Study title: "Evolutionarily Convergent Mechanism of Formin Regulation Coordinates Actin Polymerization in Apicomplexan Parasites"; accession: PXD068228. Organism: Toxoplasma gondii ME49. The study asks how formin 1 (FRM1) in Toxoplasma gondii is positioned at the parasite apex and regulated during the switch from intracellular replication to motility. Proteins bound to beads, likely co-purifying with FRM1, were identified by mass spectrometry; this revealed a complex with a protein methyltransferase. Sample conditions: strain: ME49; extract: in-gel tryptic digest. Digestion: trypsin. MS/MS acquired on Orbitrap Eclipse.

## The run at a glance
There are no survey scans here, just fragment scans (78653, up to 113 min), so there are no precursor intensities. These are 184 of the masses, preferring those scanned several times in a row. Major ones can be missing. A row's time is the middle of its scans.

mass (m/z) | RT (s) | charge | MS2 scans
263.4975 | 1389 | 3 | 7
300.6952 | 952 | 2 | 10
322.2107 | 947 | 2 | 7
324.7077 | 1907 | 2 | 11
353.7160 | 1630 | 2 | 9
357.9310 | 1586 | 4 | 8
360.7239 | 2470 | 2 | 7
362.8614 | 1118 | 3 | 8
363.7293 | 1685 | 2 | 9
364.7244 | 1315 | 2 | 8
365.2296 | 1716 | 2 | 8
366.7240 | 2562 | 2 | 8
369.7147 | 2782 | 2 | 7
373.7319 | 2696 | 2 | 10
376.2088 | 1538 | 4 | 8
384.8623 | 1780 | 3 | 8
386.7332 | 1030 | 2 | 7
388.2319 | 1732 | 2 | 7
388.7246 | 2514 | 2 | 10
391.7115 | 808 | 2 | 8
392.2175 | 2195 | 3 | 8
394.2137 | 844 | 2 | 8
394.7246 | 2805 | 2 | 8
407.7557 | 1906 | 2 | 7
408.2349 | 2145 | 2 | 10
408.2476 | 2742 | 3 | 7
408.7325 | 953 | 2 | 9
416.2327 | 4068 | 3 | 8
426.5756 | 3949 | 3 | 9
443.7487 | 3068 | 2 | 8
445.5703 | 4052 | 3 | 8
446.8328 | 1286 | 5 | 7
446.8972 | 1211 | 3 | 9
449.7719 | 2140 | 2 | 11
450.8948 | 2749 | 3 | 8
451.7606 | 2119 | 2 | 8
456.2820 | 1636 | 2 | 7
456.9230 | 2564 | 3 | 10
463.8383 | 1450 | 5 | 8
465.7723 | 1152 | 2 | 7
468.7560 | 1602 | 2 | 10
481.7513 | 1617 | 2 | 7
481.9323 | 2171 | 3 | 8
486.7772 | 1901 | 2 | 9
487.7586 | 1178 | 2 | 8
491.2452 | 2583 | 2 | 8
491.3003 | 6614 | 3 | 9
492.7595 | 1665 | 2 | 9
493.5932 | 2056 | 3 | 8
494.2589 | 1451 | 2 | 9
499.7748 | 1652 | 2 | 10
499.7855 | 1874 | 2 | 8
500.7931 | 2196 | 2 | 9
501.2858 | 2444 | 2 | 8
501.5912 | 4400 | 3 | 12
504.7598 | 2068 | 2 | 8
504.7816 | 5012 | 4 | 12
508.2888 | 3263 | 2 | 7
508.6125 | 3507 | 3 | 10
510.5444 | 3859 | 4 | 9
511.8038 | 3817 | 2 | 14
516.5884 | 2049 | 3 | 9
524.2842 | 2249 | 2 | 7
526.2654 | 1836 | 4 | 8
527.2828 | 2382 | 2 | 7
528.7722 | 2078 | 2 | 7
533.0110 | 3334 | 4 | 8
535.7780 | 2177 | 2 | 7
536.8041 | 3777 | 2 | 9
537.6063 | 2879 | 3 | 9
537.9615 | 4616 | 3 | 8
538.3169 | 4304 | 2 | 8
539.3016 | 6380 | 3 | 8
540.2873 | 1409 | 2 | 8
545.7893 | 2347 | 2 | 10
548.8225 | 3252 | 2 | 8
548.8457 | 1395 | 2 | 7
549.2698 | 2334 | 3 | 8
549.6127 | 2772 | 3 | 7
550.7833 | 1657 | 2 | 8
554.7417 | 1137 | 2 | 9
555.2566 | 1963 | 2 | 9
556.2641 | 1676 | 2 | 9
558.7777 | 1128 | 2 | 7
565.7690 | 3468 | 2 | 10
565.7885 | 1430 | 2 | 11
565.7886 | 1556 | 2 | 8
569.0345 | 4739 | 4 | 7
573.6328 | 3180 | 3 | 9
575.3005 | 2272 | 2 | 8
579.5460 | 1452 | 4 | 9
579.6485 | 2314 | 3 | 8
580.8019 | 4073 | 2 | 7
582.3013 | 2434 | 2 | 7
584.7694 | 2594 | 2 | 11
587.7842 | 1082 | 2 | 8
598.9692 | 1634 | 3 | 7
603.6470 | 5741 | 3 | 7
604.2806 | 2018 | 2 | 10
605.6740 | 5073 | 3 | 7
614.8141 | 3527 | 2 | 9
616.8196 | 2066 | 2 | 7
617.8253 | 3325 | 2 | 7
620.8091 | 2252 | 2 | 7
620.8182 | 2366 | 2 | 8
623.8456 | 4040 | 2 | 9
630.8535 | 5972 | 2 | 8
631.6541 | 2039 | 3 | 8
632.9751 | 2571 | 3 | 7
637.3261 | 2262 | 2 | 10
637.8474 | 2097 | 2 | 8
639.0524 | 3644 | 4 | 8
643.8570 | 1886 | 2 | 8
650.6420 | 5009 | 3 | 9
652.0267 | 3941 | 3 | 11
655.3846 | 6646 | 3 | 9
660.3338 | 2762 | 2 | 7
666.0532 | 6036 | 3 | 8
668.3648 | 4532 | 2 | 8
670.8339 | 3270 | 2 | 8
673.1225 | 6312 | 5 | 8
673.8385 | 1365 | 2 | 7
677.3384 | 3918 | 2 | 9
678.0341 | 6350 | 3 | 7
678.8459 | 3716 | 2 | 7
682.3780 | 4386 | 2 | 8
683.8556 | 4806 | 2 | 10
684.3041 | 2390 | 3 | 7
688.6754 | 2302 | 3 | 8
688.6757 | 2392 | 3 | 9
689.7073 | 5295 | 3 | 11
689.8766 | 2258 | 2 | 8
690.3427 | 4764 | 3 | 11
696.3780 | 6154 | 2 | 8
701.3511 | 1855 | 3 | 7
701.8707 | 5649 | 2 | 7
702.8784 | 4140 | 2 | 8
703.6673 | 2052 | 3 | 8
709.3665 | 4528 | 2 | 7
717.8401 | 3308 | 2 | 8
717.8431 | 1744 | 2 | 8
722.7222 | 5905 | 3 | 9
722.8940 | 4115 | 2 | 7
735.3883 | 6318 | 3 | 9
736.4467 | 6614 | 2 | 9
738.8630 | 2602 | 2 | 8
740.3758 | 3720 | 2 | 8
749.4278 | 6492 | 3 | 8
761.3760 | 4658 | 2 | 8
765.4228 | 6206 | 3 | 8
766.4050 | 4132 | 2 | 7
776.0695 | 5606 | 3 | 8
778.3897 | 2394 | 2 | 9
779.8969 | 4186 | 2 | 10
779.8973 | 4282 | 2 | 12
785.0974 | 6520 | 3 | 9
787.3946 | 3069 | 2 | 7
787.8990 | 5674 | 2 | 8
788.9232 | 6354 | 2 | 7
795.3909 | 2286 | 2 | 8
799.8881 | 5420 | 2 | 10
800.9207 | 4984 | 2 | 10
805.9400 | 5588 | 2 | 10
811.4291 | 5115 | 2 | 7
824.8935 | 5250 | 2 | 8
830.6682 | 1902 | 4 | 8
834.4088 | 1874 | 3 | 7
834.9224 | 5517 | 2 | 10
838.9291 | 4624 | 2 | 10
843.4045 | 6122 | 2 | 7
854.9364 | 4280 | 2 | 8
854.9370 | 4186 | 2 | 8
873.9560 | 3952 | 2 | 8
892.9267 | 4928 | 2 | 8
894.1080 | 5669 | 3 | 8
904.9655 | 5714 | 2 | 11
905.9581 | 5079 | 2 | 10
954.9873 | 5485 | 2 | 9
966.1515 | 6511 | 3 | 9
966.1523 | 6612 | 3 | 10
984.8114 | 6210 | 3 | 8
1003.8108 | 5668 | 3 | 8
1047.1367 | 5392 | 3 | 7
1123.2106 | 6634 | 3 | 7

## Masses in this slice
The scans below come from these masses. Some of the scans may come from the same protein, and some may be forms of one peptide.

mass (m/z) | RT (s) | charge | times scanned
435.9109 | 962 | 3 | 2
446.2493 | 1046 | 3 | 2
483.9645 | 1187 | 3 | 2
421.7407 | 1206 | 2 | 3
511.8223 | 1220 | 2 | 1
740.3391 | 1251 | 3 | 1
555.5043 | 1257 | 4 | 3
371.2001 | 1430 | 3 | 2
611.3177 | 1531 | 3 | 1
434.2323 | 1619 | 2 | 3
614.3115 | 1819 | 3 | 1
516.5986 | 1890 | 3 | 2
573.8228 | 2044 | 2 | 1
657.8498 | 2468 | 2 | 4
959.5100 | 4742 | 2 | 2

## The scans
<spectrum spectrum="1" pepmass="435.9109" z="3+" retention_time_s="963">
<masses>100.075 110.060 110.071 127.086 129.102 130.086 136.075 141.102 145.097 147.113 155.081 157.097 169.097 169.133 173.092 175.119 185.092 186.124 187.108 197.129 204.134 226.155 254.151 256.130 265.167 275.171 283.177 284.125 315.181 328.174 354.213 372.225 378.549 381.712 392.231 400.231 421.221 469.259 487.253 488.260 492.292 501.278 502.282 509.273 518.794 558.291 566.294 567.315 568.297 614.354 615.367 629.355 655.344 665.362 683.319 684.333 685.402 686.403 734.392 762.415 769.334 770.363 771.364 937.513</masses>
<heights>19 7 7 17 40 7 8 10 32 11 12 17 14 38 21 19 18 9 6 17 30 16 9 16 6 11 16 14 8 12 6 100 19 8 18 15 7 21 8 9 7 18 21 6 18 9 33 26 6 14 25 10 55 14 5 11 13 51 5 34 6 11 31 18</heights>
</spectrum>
Identified fragments:
- 147.11: y1 +K
- 204.13: y2 +G
- 275.17: y3 +A
- 372.23: y4 +P
- 487.25: y5 +D
- 558.29: y6 +A
- 655.34: y7 +P
- 328.17: y7^2
- 937.51: y10 +GPK
- 469.26: y10^2
- 518.79: y11^2 +V
- 567.32: y12^2 +P
- 378.55: y12^3
- 173.09: b2 +AT
- 129.10: y1-18
- 130.09: y1-17
- 186.12: y2-18
- 187.11: y2-17
- 354.21: y4-18
- 155.08: b2-18
- 145.10: a2
- 254.15: internal PVG
- 283.18: internal GPK
- 284.13: internal PAD
- 509.27: internal PKPAD
Leading candidate: ATPVGPKPADPAGK (prob. 99%)
Probably mixed in: SPALTPQR (2+), giving y1 175.12, b2 185.09, b3 256.13, y3 400.23, y4 501.28, y6 685.40

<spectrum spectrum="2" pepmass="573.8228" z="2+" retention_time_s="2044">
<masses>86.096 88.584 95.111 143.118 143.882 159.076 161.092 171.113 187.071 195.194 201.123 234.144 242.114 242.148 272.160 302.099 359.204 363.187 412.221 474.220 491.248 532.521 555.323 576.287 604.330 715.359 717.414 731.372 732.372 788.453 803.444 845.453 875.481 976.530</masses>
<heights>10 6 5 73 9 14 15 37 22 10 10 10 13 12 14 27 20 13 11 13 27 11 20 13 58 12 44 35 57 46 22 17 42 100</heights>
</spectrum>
Identified fragments:
- 234.14: y2 +SK
- 363.19: y3 +E
- 491.25: y4 +Q
- 604.33: y5 +I
- 717.41: y6 +I
- 788.45: y7 +A
- 875.48: y8 +S
- 976.53: y9 +T
- 171.11: b2 +AV
- 272.16: b3 +T
- 474.22: y4-17
- 412.22: b5-18
- 143.12: a2
- 159.08: internal SA
- 201.12: internal VT
- 242.15: internal IQ
- 86.10: imm(L/I)
Leading candidate: AVTSAIIQESK (prob. 99%)

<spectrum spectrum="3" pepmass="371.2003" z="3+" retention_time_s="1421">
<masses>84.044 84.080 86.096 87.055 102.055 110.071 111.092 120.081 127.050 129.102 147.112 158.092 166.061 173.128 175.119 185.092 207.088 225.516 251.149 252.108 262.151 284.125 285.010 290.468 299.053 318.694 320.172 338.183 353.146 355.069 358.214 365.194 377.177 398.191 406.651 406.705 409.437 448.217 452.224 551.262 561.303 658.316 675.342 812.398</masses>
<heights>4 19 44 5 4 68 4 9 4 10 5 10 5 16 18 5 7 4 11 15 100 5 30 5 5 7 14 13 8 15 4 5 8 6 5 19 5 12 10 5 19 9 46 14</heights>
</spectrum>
Identified fragments:
- 175.12: y1 +R
- 262.15: y2 +S
- 377.18: y3 +D
- 448.22: y4 +A
- 561.30: y5 +I
- 675.34: y6 +N
- 812.40: y7 +H
- 406.71: y7^2
- 158.09: y1-17
- 658.32: y6-17
- 398.19: y7-17^2
- 365.19: p-18^3
- 251.15: internal LH
- 252.11: internal HN
- 320.17: internal SLH-18
- 338.18: internal SLH
- 452.22: internal SLHN
- 86.10: imm(L/I)
- 87.06: imm(N)
- 110.07: imm(H)
Leading candidate: VSLHNIADSR (prob. 99%)

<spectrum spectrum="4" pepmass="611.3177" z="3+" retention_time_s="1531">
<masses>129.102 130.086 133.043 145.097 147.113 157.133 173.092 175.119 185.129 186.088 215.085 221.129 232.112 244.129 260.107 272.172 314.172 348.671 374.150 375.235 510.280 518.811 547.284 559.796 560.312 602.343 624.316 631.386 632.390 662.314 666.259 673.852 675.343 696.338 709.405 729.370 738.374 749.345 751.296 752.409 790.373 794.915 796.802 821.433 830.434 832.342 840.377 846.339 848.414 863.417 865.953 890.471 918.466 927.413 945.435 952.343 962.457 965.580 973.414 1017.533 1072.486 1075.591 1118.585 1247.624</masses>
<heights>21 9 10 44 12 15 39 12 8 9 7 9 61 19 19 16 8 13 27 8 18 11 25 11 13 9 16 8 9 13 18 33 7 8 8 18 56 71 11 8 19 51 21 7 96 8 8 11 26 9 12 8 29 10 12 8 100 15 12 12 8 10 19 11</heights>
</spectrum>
Identified fragments:
- 175.12: y1 +R
- 560.31: y4 +EKQ
- 675.34: y5 +D
- 790.37: y6 +D
- 918.47: y7 +K
- 1017.53: y8 +V
- 1118.59: y9 +T
- 559.80: y9^2
- 1247.62: y10 +E
- 624.32: y10^2
- 673.85: y11^2 +V
- 738.37: y12^2 +E
- 794.92: y13^2 +L
- 830.43: y14^2 +A
- 865.95: y15^2 +A
- 173.09: b2 +TA
- 244.13: b3 +A
- 729.37: y12-18^2
- 821.43: y14-18^2
- 145.10: a2
- 157.13: internal AL-28
- 185.13: internal AL
- 314.17: internal ALE
Leading candidate: TAALEVETVKDDEKQR (prob. 99%)
Probably mixed in: C[Carbamidomethyl]VNVSDGDSIR (2+), giving b2 260.11, b3 374.15, y3 375.24, y5 547.28, y6 662.31, y7 749.35, y8 848.41, y9 962.46

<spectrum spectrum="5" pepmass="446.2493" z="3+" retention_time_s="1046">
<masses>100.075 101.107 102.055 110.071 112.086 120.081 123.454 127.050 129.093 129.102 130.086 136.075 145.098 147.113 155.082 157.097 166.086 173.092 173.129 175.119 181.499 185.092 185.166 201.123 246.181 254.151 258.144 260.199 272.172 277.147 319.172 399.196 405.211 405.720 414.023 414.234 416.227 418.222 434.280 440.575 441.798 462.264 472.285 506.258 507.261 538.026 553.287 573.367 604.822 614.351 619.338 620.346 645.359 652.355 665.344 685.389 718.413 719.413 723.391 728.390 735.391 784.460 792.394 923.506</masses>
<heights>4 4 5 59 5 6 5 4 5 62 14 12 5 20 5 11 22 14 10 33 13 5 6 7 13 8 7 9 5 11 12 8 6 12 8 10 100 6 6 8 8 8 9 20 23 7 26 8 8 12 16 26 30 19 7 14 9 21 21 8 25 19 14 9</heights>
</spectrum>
Identified fragments:
- 175.12: y1 +R
- 319.17: y3 +SG
- 416.23: y4 +P
- 553.29: y5 +H
- 277.15: y5^2
- 652.36: y6 +V
- 723.39: y7 +A
- 923.51: y9 +SL
- 462.26: y9^2
- 604.82: y12^2 +GVE
- 414.23: b4
- 614.35: b6 +SL
- 685.39: b7 +A
- 784.46: b8 +V
- 399.20: y4-17
- 101.11: a1
- 440.58: p-17^3
- 129.10: internal GV-28
- 157.10: internal GV
- 173.13: internal SL-28
- 185.09: internal PS
- 201.12: internal SL
- 102.06: imm(E)
- 110.07: imm(H)
- 112.09: imm(R-17)
Leading candidate: KGVESLAVHPSGR (prob. 99%)

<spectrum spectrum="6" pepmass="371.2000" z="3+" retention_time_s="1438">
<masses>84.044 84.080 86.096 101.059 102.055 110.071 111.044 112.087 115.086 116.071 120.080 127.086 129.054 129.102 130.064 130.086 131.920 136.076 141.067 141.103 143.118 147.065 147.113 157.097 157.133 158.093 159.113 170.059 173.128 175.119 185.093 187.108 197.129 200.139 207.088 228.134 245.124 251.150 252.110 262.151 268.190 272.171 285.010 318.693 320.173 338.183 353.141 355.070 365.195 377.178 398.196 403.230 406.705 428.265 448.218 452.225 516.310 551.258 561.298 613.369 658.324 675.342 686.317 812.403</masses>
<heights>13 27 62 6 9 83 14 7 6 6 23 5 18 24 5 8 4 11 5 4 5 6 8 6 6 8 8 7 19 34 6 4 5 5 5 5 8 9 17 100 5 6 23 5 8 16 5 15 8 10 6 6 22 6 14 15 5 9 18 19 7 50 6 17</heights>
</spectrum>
Same precursor as scan 3 and at about the same time. Recurring here: scan 3's y1, y2, y3, y4, y5, y6, y7 and y7^2.
Identified fragments:
- 175.12: y1 +R
- 262.15: y2 +S
- 377.18: y3 +D
- 448.22: y4 +A
- 561.30: y5 +I
- 675.34: y6 +N
- 812.40: y7 +H
- 406.71: y7^2
- 187.11: b2 +VS
- 158.09: y1-17
- 245.12: y2-17
- 159.11: a2
- 365.20: p-18^3
- 200.14: internal NI-28
- 228.13: internal NI
- 251.15: internal LH
- 252.11: internal HN
- 320.17: internal SLH-18
- 338.18: internal SLH
- 452.23: internal SLHN
- 86.10: imm(L/I)
- 110.07: imm(H)
- 112.09: imm(R-17)
Leading candidate: VSLHNIADSR (prob. 99%)

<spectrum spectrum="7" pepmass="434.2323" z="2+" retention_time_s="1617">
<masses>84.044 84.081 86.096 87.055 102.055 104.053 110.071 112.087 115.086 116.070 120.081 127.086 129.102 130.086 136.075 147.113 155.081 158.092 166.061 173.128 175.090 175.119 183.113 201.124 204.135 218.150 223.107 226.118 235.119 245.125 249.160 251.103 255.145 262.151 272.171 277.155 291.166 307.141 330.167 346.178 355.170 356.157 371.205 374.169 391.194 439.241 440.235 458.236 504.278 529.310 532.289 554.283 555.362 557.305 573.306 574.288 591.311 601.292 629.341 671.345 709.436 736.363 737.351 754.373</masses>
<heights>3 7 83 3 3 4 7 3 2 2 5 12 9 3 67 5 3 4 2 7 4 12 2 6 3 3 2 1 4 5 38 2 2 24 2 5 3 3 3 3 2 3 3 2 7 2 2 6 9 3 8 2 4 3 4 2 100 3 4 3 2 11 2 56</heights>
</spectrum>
Identified fragments:
- 175.12: y1 +R
- 262.15: y2 +S
- 391.19: y3 +E
- 504.28: y4 +L
- 591.31: y5 +S
- 754.37: y6 +Y
- 277.16: b2 +IY
- 158.09: y1-17
- 245.13: y2-17
- 374.17: y3-17
- 573.31: y5-18
- 574.29: y5-17
- 736.36: y6-18
- 737.35: y6-17
- 346.18: b3-18
- 249.16: a2
- 173.13: internal SL-28
- 183.11: internal SL-18
- 201.12: internal SL
- 223.11: internal YS-28
- 251.10: internal YS
- 330.17: internal SLE
- 84.04: imm(E-18)
- 86.10: imm(L/I)
- 102.06: imm(E)
- 112.09: imm(R-17)
- 136.08: imm(Y)
Leading candidate: IYSLESR (prob. 99%)

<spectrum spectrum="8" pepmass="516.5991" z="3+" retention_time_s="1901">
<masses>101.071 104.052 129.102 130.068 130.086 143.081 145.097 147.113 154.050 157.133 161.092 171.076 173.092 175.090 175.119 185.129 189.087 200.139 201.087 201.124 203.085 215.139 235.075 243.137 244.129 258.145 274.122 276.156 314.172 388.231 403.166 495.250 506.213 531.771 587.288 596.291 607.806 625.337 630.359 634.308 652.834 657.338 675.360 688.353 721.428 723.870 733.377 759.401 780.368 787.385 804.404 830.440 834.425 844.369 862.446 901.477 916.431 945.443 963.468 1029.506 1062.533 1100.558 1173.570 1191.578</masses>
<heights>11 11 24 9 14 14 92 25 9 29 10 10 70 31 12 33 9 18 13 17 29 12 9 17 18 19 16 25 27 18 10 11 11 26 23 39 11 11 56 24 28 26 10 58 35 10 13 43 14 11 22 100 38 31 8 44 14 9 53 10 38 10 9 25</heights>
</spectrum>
Relative to scan 4, this peptide measures about 284.16 Da lighter. Shared peaks include that scan's b2 and b3. Moved by the same mass: that scan's y4 to 276.16 (y2 here), y6 to 506.21 (y4 here), y7 to 634.31 (y5 here), y8 to 733.38 (y6 here), y9 to 834.43 (y7 here).
Identified fragments:
- 147.11: y1 +K
- 276.16: y2 +E
- 506.21: y4 +DD
- 634.31: y5 +K
- 733.38: y6 +V
- 834.43: y7 +T
- 963.47: y8 +E
- 1062.53: y9 +V
- 531.77: y9^2
- 1191.58: y10 +E
- 596.29: y10^2
- 652.83: y11^2 +L
- 688.35: y12^2 +A
- 723.87: y13^2 +A
- 173.09: b2 +TA
- 244.13: b3 +A
- 129.10: y1-18
- 130.09: y1-17
- 258.15: y2-18
- 130.07: y2-17^2
- 945.44: y8-18
- 1173.57: y10-18
- 587.29: y10-18^2
- 145.10: a2
- 143.08: internal AA
- 157.13: internal AL-28
- 185.13: internal AL
- 201.12: internal TV
- 215.14: internal LE-28
- 243.14: internal LE
- 314.17: internal ALE
Leading candidate: TAALEVETVKDDEK (prob. 99%)
Probably mixed in: MAAELEAAAR (2+), giving y1 175.12, b2 203.09, b3 274.12, y4 388.23, b4 403.17, y6 630.36, y7 759.40, y8 830.44, y9 901.48

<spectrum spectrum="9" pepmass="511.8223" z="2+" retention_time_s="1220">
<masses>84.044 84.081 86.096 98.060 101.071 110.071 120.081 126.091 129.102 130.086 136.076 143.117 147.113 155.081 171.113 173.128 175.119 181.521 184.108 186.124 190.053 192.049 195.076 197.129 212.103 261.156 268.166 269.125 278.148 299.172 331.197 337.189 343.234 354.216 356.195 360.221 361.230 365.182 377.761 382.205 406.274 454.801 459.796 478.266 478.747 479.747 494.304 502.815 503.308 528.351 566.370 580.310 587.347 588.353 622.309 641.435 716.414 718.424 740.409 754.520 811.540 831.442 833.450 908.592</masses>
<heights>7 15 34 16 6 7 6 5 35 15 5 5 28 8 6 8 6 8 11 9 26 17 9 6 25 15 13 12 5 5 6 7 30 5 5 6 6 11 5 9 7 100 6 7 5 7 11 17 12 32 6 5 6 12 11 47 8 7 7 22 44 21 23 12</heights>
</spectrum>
Identified fragments:
- 147.11: y1 +K
- 343.23: y3 +PV
- 528.35: y5 +GK
- 641.44: y6 +L
- 754.52: y7 +L
- 377.76: y7^2
- 811.54: y8 +G
- 406.27: y8^2
- 908.59: y9 +P
- 454.80: y9^2
- 212.10: b2 +NP
- 269.13: b3 +G
- 382.21: b4 +L
- 129.10: y1-18
- 130.09: y1-17
- 195.08: b2-17
- 365.18: b4-17
- 478.27: b5-17
- 184.11: a2
- 354.22: a4
- 502.82: p-18^2
- 503.31: p-17^2
- 143.12: internal GL-28
- 155.08: internal PG
- 171.11: internal GL
- 186.12: internal GK
- 197.13: internal PV
- 268.17: internal PGL
- 566.37: internal PGLLGK
- 84.08: imm(K-17)
- 86.10: imm(L/I)
Leading candidate: NPGLLGKPVK (prob. 99%)

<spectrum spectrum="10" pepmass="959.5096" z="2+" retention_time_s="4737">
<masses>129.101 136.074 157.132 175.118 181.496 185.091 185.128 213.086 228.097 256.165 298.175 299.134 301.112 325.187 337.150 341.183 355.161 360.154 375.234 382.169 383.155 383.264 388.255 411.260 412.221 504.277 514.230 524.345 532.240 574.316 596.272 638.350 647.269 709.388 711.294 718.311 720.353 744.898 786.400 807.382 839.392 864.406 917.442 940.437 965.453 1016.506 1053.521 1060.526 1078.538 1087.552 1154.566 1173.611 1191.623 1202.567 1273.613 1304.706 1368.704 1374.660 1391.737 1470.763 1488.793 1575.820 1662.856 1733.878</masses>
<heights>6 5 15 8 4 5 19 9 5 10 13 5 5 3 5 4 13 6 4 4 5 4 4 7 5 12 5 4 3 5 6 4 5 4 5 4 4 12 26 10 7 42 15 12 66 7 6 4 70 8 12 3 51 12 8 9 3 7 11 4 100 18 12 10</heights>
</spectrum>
Identified fragments:
- 175.12: y1 +R
- 375.23: y3 +SI
- 504.28: y4 +E
- 720.35: y6 +TD
- 807.38: y7 +S
- 864.41: y8 +G
- 965.45: y9 +T
- 1078.54: y10 +L
- 1191.62: y11 +L
- 1304.71: y12 +L
- 1391.74: y13 +S
- 1488.79: y14 +P
- 744.90: y14^2
- 1575.82: y15 +S
- 1662.86: y16 +S
- 1733.88: y17 +A
- 185.13: b2 +AI
- 256.17: b3 +A
- 1060.53: y10-18
- 1173.61: y11-18
- 325.19: b4-18
- 412.22: b5-18
- 709.39: b8-18
- 157.13: a2
- 185.09: internal SP
- 298.18: internal PSL
- 411.26: internal PSLL
- 524.35: internal PSLLL
Leading candidate: AIASSPSLLLTGSTDESIR (prob. 99%)

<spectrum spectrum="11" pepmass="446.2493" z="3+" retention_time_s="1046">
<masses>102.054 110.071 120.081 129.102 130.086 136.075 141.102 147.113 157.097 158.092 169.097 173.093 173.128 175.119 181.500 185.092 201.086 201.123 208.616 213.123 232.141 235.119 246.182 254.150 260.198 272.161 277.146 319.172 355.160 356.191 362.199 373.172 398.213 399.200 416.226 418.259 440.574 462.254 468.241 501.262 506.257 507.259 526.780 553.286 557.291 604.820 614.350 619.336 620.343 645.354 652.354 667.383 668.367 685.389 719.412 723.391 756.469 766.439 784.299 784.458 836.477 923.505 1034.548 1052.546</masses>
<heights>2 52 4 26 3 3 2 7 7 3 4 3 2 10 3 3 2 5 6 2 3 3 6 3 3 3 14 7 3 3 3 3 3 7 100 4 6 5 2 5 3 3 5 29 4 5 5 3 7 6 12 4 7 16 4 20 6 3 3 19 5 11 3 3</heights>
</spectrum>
Same precursor as scan 5 and at about the same time. Shared peaks include that scan's y4, y5, y5^2, y6, y7, y9, y9^2 and y12^2.
Identified fragments:
- 175.12: y1 +R
- 232.14: y2 +G
- 319.17: y3 +S
- 416.23: y4 +P
- 208.62: y4^2
- 553.29: y5 +H
- 277.15: y5^2
- 652.35: y6 +V
- 723.39: y7 +A
- 362.20: y7^2
- 836.48: y8 +L
- 923.51: y9 +S
- 462.25: y9^2
- 1052.55: y10 +E
- 526.78: y10^2
- 604.82: y12^2 +GV
- 501.26: b5
- 614.35: b6 +L
- 685.39: b7 +A
- 784.46: b8 +V
- 158.09: y1-17
- 398.21: y4-18
- 399.20: y4-17
- 1034.55: y10-18
- 169.10: b2-17
- 667.38: b7-18
- 668.37: b7-17
- 766.44: b8-18
- 440.57: p-17^3
- 129.10: internal GV-28
- 157.10: internal GV
- 173.13: internal SL-28
- 185.09: internal PS
- 201.12: internal SL
- 235.12: internal HP
- 254.15: internal SLA-18
- 272.16: internal SLA
- 373.17: internal GVES
- 102.05: imm(E)
- 110.07: imm(H)
Leading candidate: KGVESLAVHPSGR (prob. 99%)

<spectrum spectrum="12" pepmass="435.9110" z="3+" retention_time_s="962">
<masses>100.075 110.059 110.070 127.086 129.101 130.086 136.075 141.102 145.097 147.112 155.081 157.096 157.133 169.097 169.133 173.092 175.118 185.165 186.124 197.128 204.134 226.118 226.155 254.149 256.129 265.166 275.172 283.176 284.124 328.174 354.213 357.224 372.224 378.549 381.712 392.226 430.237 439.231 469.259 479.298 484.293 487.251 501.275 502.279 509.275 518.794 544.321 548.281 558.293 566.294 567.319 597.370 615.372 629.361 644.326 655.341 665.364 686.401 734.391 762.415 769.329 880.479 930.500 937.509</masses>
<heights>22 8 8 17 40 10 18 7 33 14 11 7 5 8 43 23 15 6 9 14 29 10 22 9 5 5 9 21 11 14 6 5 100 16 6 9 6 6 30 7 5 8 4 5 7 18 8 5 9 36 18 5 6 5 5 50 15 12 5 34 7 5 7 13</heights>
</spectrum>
The same precursor as scan 1 and at about the same time. The peaks in common include scan 1's y6, y7, y7^2, y10, y10^2, y11^2, y12^2 and y12^3.
Identified fragments:
- 147.11: y1 +K
- 204.13: y2 +G
- 275.17: y3 +A
- 372.22: y4 +P
- 487.25: y5 +D
- 558.29: y6 +A
- 655.34: y7 +P
- 328.17: y7^2
- 392.23: y8^2 +K
- 937.51: y10 +GP
- 469.26: y10^2
- 518.79: y11^2 +V
- 567.32: y12^2 +P
- 378.55: y12^3
- 173.09: b2 +AT
- 129.10: y1-18
- 130.09: y1-17
- 186.12: y2-18
- 354.21: y4-18
- 155.08: b2-18
- 145.10: a2
- 430.24: p-17^3
- 141.10: internal PA-28
- 157.10: internal VG
- 169.10: internal PA
- 169.13: internal PV-28
- 197.13: internal PV
- 226.12: internal PAG
- 226.16: internal PK
- 254.15: internal PVG
- 283.18: internal GPK
- 284.12: internal PAD
- 479.30: internal PVGPK
- 509.28: internal PKPAD
Leading candidate: ATPVGPKPADPAGK (prob. 99%)

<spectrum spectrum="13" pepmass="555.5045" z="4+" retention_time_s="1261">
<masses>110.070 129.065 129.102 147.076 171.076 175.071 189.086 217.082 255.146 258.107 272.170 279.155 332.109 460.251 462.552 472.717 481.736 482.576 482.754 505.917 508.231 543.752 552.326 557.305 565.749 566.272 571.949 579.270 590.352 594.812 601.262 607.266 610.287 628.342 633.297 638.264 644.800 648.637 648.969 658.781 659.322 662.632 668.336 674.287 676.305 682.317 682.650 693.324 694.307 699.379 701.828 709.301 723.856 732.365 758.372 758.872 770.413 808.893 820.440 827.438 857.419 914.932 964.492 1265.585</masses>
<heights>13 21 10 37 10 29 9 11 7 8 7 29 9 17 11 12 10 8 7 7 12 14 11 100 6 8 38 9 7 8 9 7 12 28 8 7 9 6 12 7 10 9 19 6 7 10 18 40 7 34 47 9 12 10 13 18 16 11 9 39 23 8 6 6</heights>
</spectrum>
Identified fragments:
- 272.17: y2 +PR
- 460.25: y4 +ST
- 557.31: y5 +P
- 279.16: y5^2
- 628.34: y6 +A
- 699.38: y7 +A
- 770.41: y8 +A
- 827.44: y9 +G
- 964.49: y10 +H
- 482.75: y10^2
- 1265.59: y13 +DEG
- 633.30: y13^2
- 701.83: y14^2 +H
- 758.37: y15^2 +I
- 505.92: y15^3
- 808.89: y16^2 +T
- 857.42: y17^2 +P
- 571.95: y17^3
- 914.93: y18^2 +D
- 610.29: y18^3
- 648.64: y19^3 +D
- 682.32: y20^3 +T
- 175.07: b2 +SS
- 255.15: y2-17
- 258.11: b3-18
- 147.08: a2
- 129.07: internal GA
- 171.08: internal ST-18
- 189.09: internal ST
- 217.08: internal TD
- 332.11: internal TDD
- 693.32: internal PTIHDE
- 110.07: imm(H)
- 648.97: y19^3 isotope
- 682.65: y20^3 isotope
- 758.87: y15^2 isotope
Leading candidate: SSTDDPTIHDEGHGAAAPSTPR (prob. 99%)

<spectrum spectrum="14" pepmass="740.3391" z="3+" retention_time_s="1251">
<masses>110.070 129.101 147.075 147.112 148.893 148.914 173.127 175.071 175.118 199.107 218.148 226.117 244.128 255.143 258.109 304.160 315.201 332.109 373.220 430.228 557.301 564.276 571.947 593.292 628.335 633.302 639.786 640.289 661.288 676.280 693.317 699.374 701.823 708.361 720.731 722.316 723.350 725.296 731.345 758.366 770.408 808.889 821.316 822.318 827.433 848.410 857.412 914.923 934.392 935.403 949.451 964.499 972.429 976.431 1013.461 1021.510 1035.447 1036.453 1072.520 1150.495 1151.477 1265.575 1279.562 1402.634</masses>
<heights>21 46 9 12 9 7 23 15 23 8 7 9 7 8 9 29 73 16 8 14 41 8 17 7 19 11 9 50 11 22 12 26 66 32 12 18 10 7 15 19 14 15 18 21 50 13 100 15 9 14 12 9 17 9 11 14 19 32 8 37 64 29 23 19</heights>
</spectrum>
The same neutral mass as scan 13, at another charge and at about the same time. Recurring here: scan 13's y10, y13, y13^2, y14^2, y15^2, y16^2, y17^2 and y18^2.
Identified fragments:
- 175.12: y1 +R
- 373.22: y3 +TP
- 557.30: y5 +PS
- 628.34: y6 +A
- 699.37: y7 +A
- 770.41: y8 +A
- 827.43: y9 +G
- 964.50: y10 +H
- 1021.51: y11 +G
- 1265.58: y13 +DE
- 633.30: y13^2
- 1402.63: y14 +H
- 701.82: y14^2
- 758.37: y15^2 +I
- 808.89: y16^2 +T
- 857.41: y17^2 +P
- 914.92: y18^2 +D
- 972.43: y19^2 +D
- 175.07: b2 +SS
- 725.30: b14^2
- 255.14: y2-17
- 693.32: y14-17^2
- 848.41: y17-18^2
- 258.11: b3-18
- 147.08: a2
- 199.11: internal PT
- 332.11: internal TDD
- 564.28: internal PTIHD
- 110.07: imm(H)
Leading candidate: SSTDDPTIHDEGHGAAAPSTPR (prob. 99%)

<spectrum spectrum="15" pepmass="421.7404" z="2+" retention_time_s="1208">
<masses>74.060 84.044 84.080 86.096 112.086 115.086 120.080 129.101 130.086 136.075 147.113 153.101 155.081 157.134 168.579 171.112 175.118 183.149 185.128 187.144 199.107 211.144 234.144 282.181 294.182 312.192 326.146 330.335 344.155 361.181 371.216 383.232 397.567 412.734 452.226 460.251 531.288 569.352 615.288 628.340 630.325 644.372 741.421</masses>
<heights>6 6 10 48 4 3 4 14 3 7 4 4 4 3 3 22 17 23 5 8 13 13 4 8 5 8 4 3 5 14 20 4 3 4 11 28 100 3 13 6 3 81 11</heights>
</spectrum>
Identified fragments:
- 175.12: y1 +R
- 361.18: y3 +GE
- 460.25: y4 +V
- 531.29: y5 +A
- 644.37: y6 +L
- 741.42: y7 +P
- 371.22: y7^2
- 199.11: b2 +TP
- 312.19: b3 +L
- 383.23: b4 +A
- 344.16: y3-17
- 294.18: b3-18
- 74.06: a1
- 171.11: a2
- 412.73: p-18^2
- 157.13: internal LA-28
- 183.15: internal PL-28
- 185.13: internal LA
- 211.14: internal PL
- 282.18: internal PLA
- 84.04: imm(E-18)
- 86.10: imm(L/I)
- 112.09: imm(R-17)
Leading candidate: TPLAVGER (prob. 99%)

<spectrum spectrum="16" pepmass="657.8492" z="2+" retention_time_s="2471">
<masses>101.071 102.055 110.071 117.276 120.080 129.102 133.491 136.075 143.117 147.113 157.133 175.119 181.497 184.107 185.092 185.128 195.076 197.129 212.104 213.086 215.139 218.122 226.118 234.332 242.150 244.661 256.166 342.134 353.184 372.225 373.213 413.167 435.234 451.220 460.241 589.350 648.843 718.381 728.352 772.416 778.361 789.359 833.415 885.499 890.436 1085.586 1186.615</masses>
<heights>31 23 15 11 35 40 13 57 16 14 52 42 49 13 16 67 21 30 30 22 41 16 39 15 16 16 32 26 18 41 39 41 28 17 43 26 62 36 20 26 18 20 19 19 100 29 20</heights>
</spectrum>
Identified fragments:
- 147.11: y1 +K
- 373.21: y3 +PE
- 460.24: y4 +S
- 772.42: y7 +QLA
- 885.50: y8 +L
- 1085.59: y10 +EA
- 1186.62: y11 +T
- 129.10: y1-18
- 212.10: b2-18
- 213.09: b2-17
- 342.13: b3-17
- 413.17: b4-17
- 101.07: a1
- 648.84: p-18^2
- 102.06: imm(E)
Leading candidate: QTEALQLASPEK (prob. 99%)

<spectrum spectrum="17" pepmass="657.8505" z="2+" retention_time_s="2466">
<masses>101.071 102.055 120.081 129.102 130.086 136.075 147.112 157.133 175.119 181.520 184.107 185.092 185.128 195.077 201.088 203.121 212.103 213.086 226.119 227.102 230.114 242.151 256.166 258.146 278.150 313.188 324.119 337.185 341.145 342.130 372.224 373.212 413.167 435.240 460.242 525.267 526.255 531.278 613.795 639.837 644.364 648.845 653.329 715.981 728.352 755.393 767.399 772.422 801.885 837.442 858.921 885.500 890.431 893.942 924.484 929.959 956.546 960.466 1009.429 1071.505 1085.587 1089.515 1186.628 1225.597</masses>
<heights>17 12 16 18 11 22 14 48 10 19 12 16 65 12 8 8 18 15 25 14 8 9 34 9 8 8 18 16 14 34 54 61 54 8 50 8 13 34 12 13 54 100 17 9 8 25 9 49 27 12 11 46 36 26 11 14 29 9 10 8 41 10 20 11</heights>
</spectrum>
The same precursor as scan 16 and at about the same time. Shared peaks include scan 16's y1, y3, y4, y7, y8, y10 and y11.
Identified fragments:
- 147.11: y1 +K
- 373.21: y3 +PE
- 460.24: y4 +S
- 531.28: y5 +A
- 644.36: y6 +L
- 772.42: y7 +Q
- 885.50: y8 +L
- 956.55: y9 +A
- 1085.59: y10 +E
- 1186.63: y11 +T
- 230.11: b2 +QT
- 129.10: y1-18
- 130.09: y1-17
- 258.15: y2-18
- 755.39: y7-17
- 212.10: b2-18
- 213.09: b2-17
- 341.15: b3-18
- 342.13: b3-17
- 413.17: b4-17
- 525.27: b5-18
- 526.26: b5-17
- 653.33: b6-18
- 767.40: b7-17
- 837.44: b8-18
- 924.48: b9-18
- 101.07: a1
- 648.85: p-18^2
- 157.13: internal AL-28
- 185.09: internal SP
- 185.13: internal AL
- 201.09: internal EA
- 227.10: internal PE
- 242.15: internal LQ
- 313.19: internal ALQ
- 102.06: imm(E)
Leading candidate: QTEALQLASPEK (prob. 99%)

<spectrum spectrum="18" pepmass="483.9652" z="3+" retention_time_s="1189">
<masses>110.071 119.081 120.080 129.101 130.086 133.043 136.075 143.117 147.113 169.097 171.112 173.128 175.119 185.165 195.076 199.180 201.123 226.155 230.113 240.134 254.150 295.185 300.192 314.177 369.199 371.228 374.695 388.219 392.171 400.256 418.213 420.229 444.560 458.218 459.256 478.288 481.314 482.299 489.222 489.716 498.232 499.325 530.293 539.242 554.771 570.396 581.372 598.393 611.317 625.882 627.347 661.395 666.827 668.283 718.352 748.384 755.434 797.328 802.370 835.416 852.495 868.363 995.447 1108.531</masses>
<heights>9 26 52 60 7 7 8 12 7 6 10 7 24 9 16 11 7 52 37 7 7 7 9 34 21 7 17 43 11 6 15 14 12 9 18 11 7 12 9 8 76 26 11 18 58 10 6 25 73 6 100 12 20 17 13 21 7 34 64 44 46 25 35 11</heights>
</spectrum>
Identified fragments:
- 147.11: y1 +K
- 388.22: y4 +PSG
- 459.26: y5 +A
- 530.29: y6 +A
- 627.35: y7 +P
- 314.18: y7^2
- 755.43: y8 +K
- 852.50: y9 +P
- 625.88: y13^2
- 661.40: y14^2 +A
- 400.26: b4
- 499.33: b5 +V
- 598.39: b6 +V
- 129.10: y1-18
- 130.09: y1-17
- 481.31: b5-18
- 482.30: b5-17
- 581.37: b6-17
- 570.40: a6
- 478.29: p-17^3
- 240.13: internal PAA
- 300.19: internal TVV
- 371.23: internal ATVV
Leading candidate: KATVVVPKPAAPSGK (prob. 99%)

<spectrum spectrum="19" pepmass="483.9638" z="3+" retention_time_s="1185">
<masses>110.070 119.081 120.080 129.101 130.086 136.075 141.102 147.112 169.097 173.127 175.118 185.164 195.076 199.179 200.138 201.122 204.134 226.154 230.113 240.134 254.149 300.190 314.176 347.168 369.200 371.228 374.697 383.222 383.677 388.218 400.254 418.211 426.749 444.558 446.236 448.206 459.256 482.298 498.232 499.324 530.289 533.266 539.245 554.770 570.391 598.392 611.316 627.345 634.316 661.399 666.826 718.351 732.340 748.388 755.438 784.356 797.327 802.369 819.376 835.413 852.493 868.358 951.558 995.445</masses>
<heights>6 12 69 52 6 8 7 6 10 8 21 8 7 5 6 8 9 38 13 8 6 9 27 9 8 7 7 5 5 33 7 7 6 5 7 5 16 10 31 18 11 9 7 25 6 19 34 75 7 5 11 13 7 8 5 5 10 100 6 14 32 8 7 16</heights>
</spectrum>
Same precursor as scan 18 and at about the same time. The peaks in common include that scan's y4, y5, y6, y7, y7^2, y8, y9 and y14^2.
Identified fragments:
- 147.11: y1 +K
- 204.13: y2 +G
- 388.22: y4 +PS
- 459.26: y5 +A
- 530.29: y6 +A
- 627.35: y7 +P
- 314.18: y7^2
- 755.44: y8 +K
- 852.49: y9 +P
- 426.75: y9^2
- 951.56: y10 +V
- 661.40: y14^2
- 200.14: b2 +KA
- 400.25: b4 +TV
- 499.32: b5 +V
- 598.39: b6 +V
- 129.10: y1-18
- 130.09: y1-17
- 482.30: b5-17
- 240.13: internal PAA
- 300.19: internal TVV
- 371.23: internal ATVV
Leading candidate: KATVVVPKPAAPSGK (prob. 99%)

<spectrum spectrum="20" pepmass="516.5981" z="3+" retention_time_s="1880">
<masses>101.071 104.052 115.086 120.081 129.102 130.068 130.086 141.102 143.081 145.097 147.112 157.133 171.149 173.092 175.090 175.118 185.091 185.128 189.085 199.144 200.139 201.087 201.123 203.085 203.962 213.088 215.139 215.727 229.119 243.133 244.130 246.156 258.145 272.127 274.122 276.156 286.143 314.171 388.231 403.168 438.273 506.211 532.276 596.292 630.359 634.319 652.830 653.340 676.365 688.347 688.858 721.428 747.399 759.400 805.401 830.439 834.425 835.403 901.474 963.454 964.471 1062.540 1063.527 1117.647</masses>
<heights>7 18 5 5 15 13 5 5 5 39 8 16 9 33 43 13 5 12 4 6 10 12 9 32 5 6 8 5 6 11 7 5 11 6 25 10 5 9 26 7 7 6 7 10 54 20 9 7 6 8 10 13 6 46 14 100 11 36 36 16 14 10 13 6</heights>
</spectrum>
Same precursor as scan 8 and at about the same time. Recurring here: that scan's y2, y4, y7, y8, y9, y10^2, y11^2 and y12^2.
Identified fragments:
- 147.11: y1 +K
- 276.16: y2 +E
- 506.21: y4 +DD
- 834.43: y7 +TVK
- 963.45: y8 +E
- 1062.54: y9 +V
- 596.29: y10^2 +E
- 652.83: y11^2 +L
- 688.35: y12^2 +A
- 173.09: b2 +TA
- 244.13: b3 +A
- 129.10: y1-18
- 130.09: y1-17
- 258.15: y2-18
- 130.07: y2-17^2
- 145.10: a2
- 314.17: internal ALE
Leading candidate: TAALEVETVKDDEK (prob. 99%)
Probably mixed in: MAAELEAAAR (2+), giving y1 175.12, b2 203.09, y2 246.16, b3 274.12, y4 388.23, b4 403.17, y6 630.36, y7 759.40, y8 830.44, y9 901.47

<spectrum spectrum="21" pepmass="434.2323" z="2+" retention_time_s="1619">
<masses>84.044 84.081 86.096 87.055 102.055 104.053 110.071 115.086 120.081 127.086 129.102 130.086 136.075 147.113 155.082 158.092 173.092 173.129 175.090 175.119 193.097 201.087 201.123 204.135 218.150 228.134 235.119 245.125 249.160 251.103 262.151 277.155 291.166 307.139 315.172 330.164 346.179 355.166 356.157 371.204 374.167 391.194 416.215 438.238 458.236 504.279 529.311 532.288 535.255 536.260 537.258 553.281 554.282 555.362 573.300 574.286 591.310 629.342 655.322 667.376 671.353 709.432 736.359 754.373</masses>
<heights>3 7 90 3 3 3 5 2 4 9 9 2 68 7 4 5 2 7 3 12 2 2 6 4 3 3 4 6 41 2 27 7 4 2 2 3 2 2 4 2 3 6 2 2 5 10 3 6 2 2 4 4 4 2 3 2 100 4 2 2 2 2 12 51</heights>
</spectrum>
The same precursor as scan 7 and at about the same time. Recurring here: that scan's b2, y1, y2, y3, y4, y5 and y6.
Identified fragments:
- 175.12: y1 +R
- 262.15: y2 +S
- 391.19: y3 +E
- 504.28: y4 +L
- 591.31: y5 +S
- 754.37: y6 +Y
- 277.16: b2 +IY
- 158.09: y1-17
- 245.13: y2-17
- 374.17: y3-17
- 573.30: y5-18
- 574.29: y5-17
- 736.36: y6-18
- 346.18: b3-18
- 249.16: a2
- 173.13: internal SL-28
- 201.12: internal SL
- 251.10: internal YS
- 330.16: internal SLE
- 84.04: imm(E-18)
- 86.10: imm(L/I)
- 102.06: imm(E)
- 136.08: imm(Y)
Leading candidate: IYSLESR (prob. 99%)

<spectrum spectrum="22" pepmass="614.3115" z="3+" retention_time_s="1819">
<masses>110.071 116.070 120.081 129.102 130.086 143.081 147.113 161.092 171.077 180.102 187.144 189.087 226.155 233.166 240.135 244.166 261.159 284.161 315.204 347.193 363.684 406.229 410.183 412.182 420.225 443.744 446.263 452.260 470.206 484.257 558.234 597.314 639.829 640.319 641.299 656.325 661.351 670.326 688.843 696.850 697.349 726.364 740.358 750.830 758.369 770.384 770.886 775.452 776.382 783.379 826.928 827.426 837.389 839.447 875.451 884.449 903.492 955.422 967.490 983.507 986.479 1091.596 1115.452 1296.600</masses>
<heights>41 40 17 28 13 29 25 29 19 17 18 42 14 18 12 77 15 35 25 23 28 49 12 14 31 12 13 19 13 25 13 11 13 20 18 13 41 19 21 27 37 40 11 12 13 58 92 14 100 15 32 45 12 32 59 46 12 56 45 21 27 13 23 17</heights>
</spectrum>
Identified fragments:
- 147.11: y1 +K
- 244.17: y2 +P
- 315.20: y3 +A
- 452.26: y4 +H
- 884.45: y8
- 983.51: y9 +V
- 639.83: y12^2 +TGH
- 696.85: y13^2 +N
- 770.38: y14^2 +F
- 826.93: y15^2 +L
- 189.09: b2 +ST
- 129.10: y1-18
- 130.09: y1-17
- 226.16: y2-18
- 171.08: b2-18
- 284.16: b3-18
- 161.09: a2
- 110.07: imm(H)
- 120.08: imm(F)
- 697.35: y13^2 isotope
- 770.89: y14^2 isotope
- 827.43: y15^2 isotope
Leading candidate: STLFNTGHVTTTEHAPK (prob. 99%)

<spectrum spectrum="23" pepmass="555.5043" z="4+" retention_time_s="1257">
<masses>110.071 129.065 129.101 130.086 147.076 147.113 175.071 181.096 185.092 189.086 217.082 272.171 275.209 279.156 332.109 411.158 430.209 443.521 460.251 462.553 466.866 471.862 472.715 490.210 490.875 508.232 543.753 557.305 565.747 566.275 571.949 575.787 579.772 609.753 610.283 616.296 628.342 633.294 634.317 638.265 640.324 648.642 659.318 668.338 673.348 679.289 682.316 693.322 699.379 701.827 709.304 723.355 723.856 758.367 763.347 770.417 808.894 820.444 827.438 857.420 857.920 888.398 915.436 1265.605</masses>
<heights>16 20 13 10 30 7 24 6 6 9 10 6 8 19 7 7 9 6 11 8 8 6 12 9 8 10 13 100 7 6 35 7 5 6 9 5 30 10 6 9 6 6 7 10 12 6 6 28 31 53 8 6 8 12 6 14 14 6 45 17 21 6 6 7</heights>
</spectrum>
The same precursor as scan 13 and at about the same time. Recurring here: that scan's y9, y13^2, y14^2, y15^2, y16^2, y17^2, y17^3 and y20^3.
Identified fragments:
- 272.17: y2 +PR
- 460.25: y4 +ST
- 557.31: y5 +P
- 279.16: y5^2
- 628.34: y6 +A
- 699.38: y7 +A
- 770.42: y8 +A
- 827.44: y9 +G
- 575.79: y12^2 +EGH
- 633.29: y13^2 +D
- 701.83: y14^2 +H
- 758.37: y15^2 +I
- 808.89: y16^2 +T
- 857.42: y17^2 +P
- 571.95: y17^3
- 682.32: y20^3 +TDD
- 175.07: b2 +SS
- 147.08: a2
- 129.07: internal GA
- 185.09: internal PS
- 189.09: internal ST
- 217.08: internal TD
- 332.11: internal TDD
- 693.32: internal PTIHDE
- 110.07: imm(H)
- 857.92: y17^2 isotope
Leading candidate: SSTDDPTIHDEGHGAAAPSTPR (prob. 99%)

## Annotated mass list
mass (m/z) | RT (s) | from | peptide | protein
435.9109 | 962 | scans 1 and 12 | ATPVGPKPADPAGK | Microneme protein, putative (S8GKM2)
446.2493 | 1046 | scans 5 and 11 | KGVESLAVHPSGR | WD domain, G-beta repeat-containing protein (A0A125YLA2)
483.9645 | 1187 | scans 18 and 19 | KATVVVPKPAAPSGK | Microneme protein, putative (S8GKM2)
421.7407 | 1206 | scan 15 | TPLAVGER | WD domain, G-beta repeat-containing protein (A0A125YLA2)
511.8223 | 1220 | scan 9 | NPGLLGKPVK | Microneme protein, putative (S8GKM2)
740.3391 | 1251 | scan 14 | SSTDDPTIHDEGHGAAAPSTPR | Microneme protein, putative (S8GKM2)
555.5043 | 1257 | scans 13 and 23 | SSTDDPTIHDEGHGAAAPSTPR | Microneme protein, putative (S8GKM2)
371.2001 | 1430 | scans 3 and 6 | VSLHNIADSR | WD domain, G-beta repeat-containing protein (A0A125YLA2)
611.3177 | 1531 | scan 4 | TAALEVETVKDDEKQR | WD domain, G-beta repeat-containing protein (A0A125YLA2)
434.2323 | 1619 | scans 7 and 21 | IYSLESR | WD domain, G-beta repeat-containing protein (A0A125YLA2)
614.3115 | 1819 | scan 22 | STLFNTGHVTTTEHAPK | Microneme protein, putative (S8GKM2)
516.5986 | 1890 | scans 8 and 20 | TAALEVETVKDDEK | WD domain, G-beta repeat-containing protein (A0A125YLA2)
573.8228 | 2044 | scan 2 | AVTSAIIQESK | Microneme protein, putative (S8GKM2)
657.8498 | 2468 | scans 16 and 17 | QTEALQLASPEK | Microneme protein, putative (S8GKM2)
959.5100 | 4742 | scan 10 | AIASSPSLLLTGSTDESIR | WD domain, G-beta repeat-containing protein (A0A125YLA2)

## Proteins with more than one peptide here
- Scans 1, 2, 9, 12, 13, 14, 16, 17, 18, 19, 22 and 23: 7 peptides of Microneme protein, putative (TGME49_208730, S8GKM2). These scans cover residues 39-60, 77-126, 187-200 and 244-258 of its 999 residues.
- Scans 3, 4, 5, 6, 7, 8, 10, 11, 15, 20 and 21: 7 peptides of WD domain, G-beta repeat-containing protein (TGME49_240850, A0A125YLA2). These scans cover residues 61-86, 175-187, 212-219 and 242-267 of its 548 residues.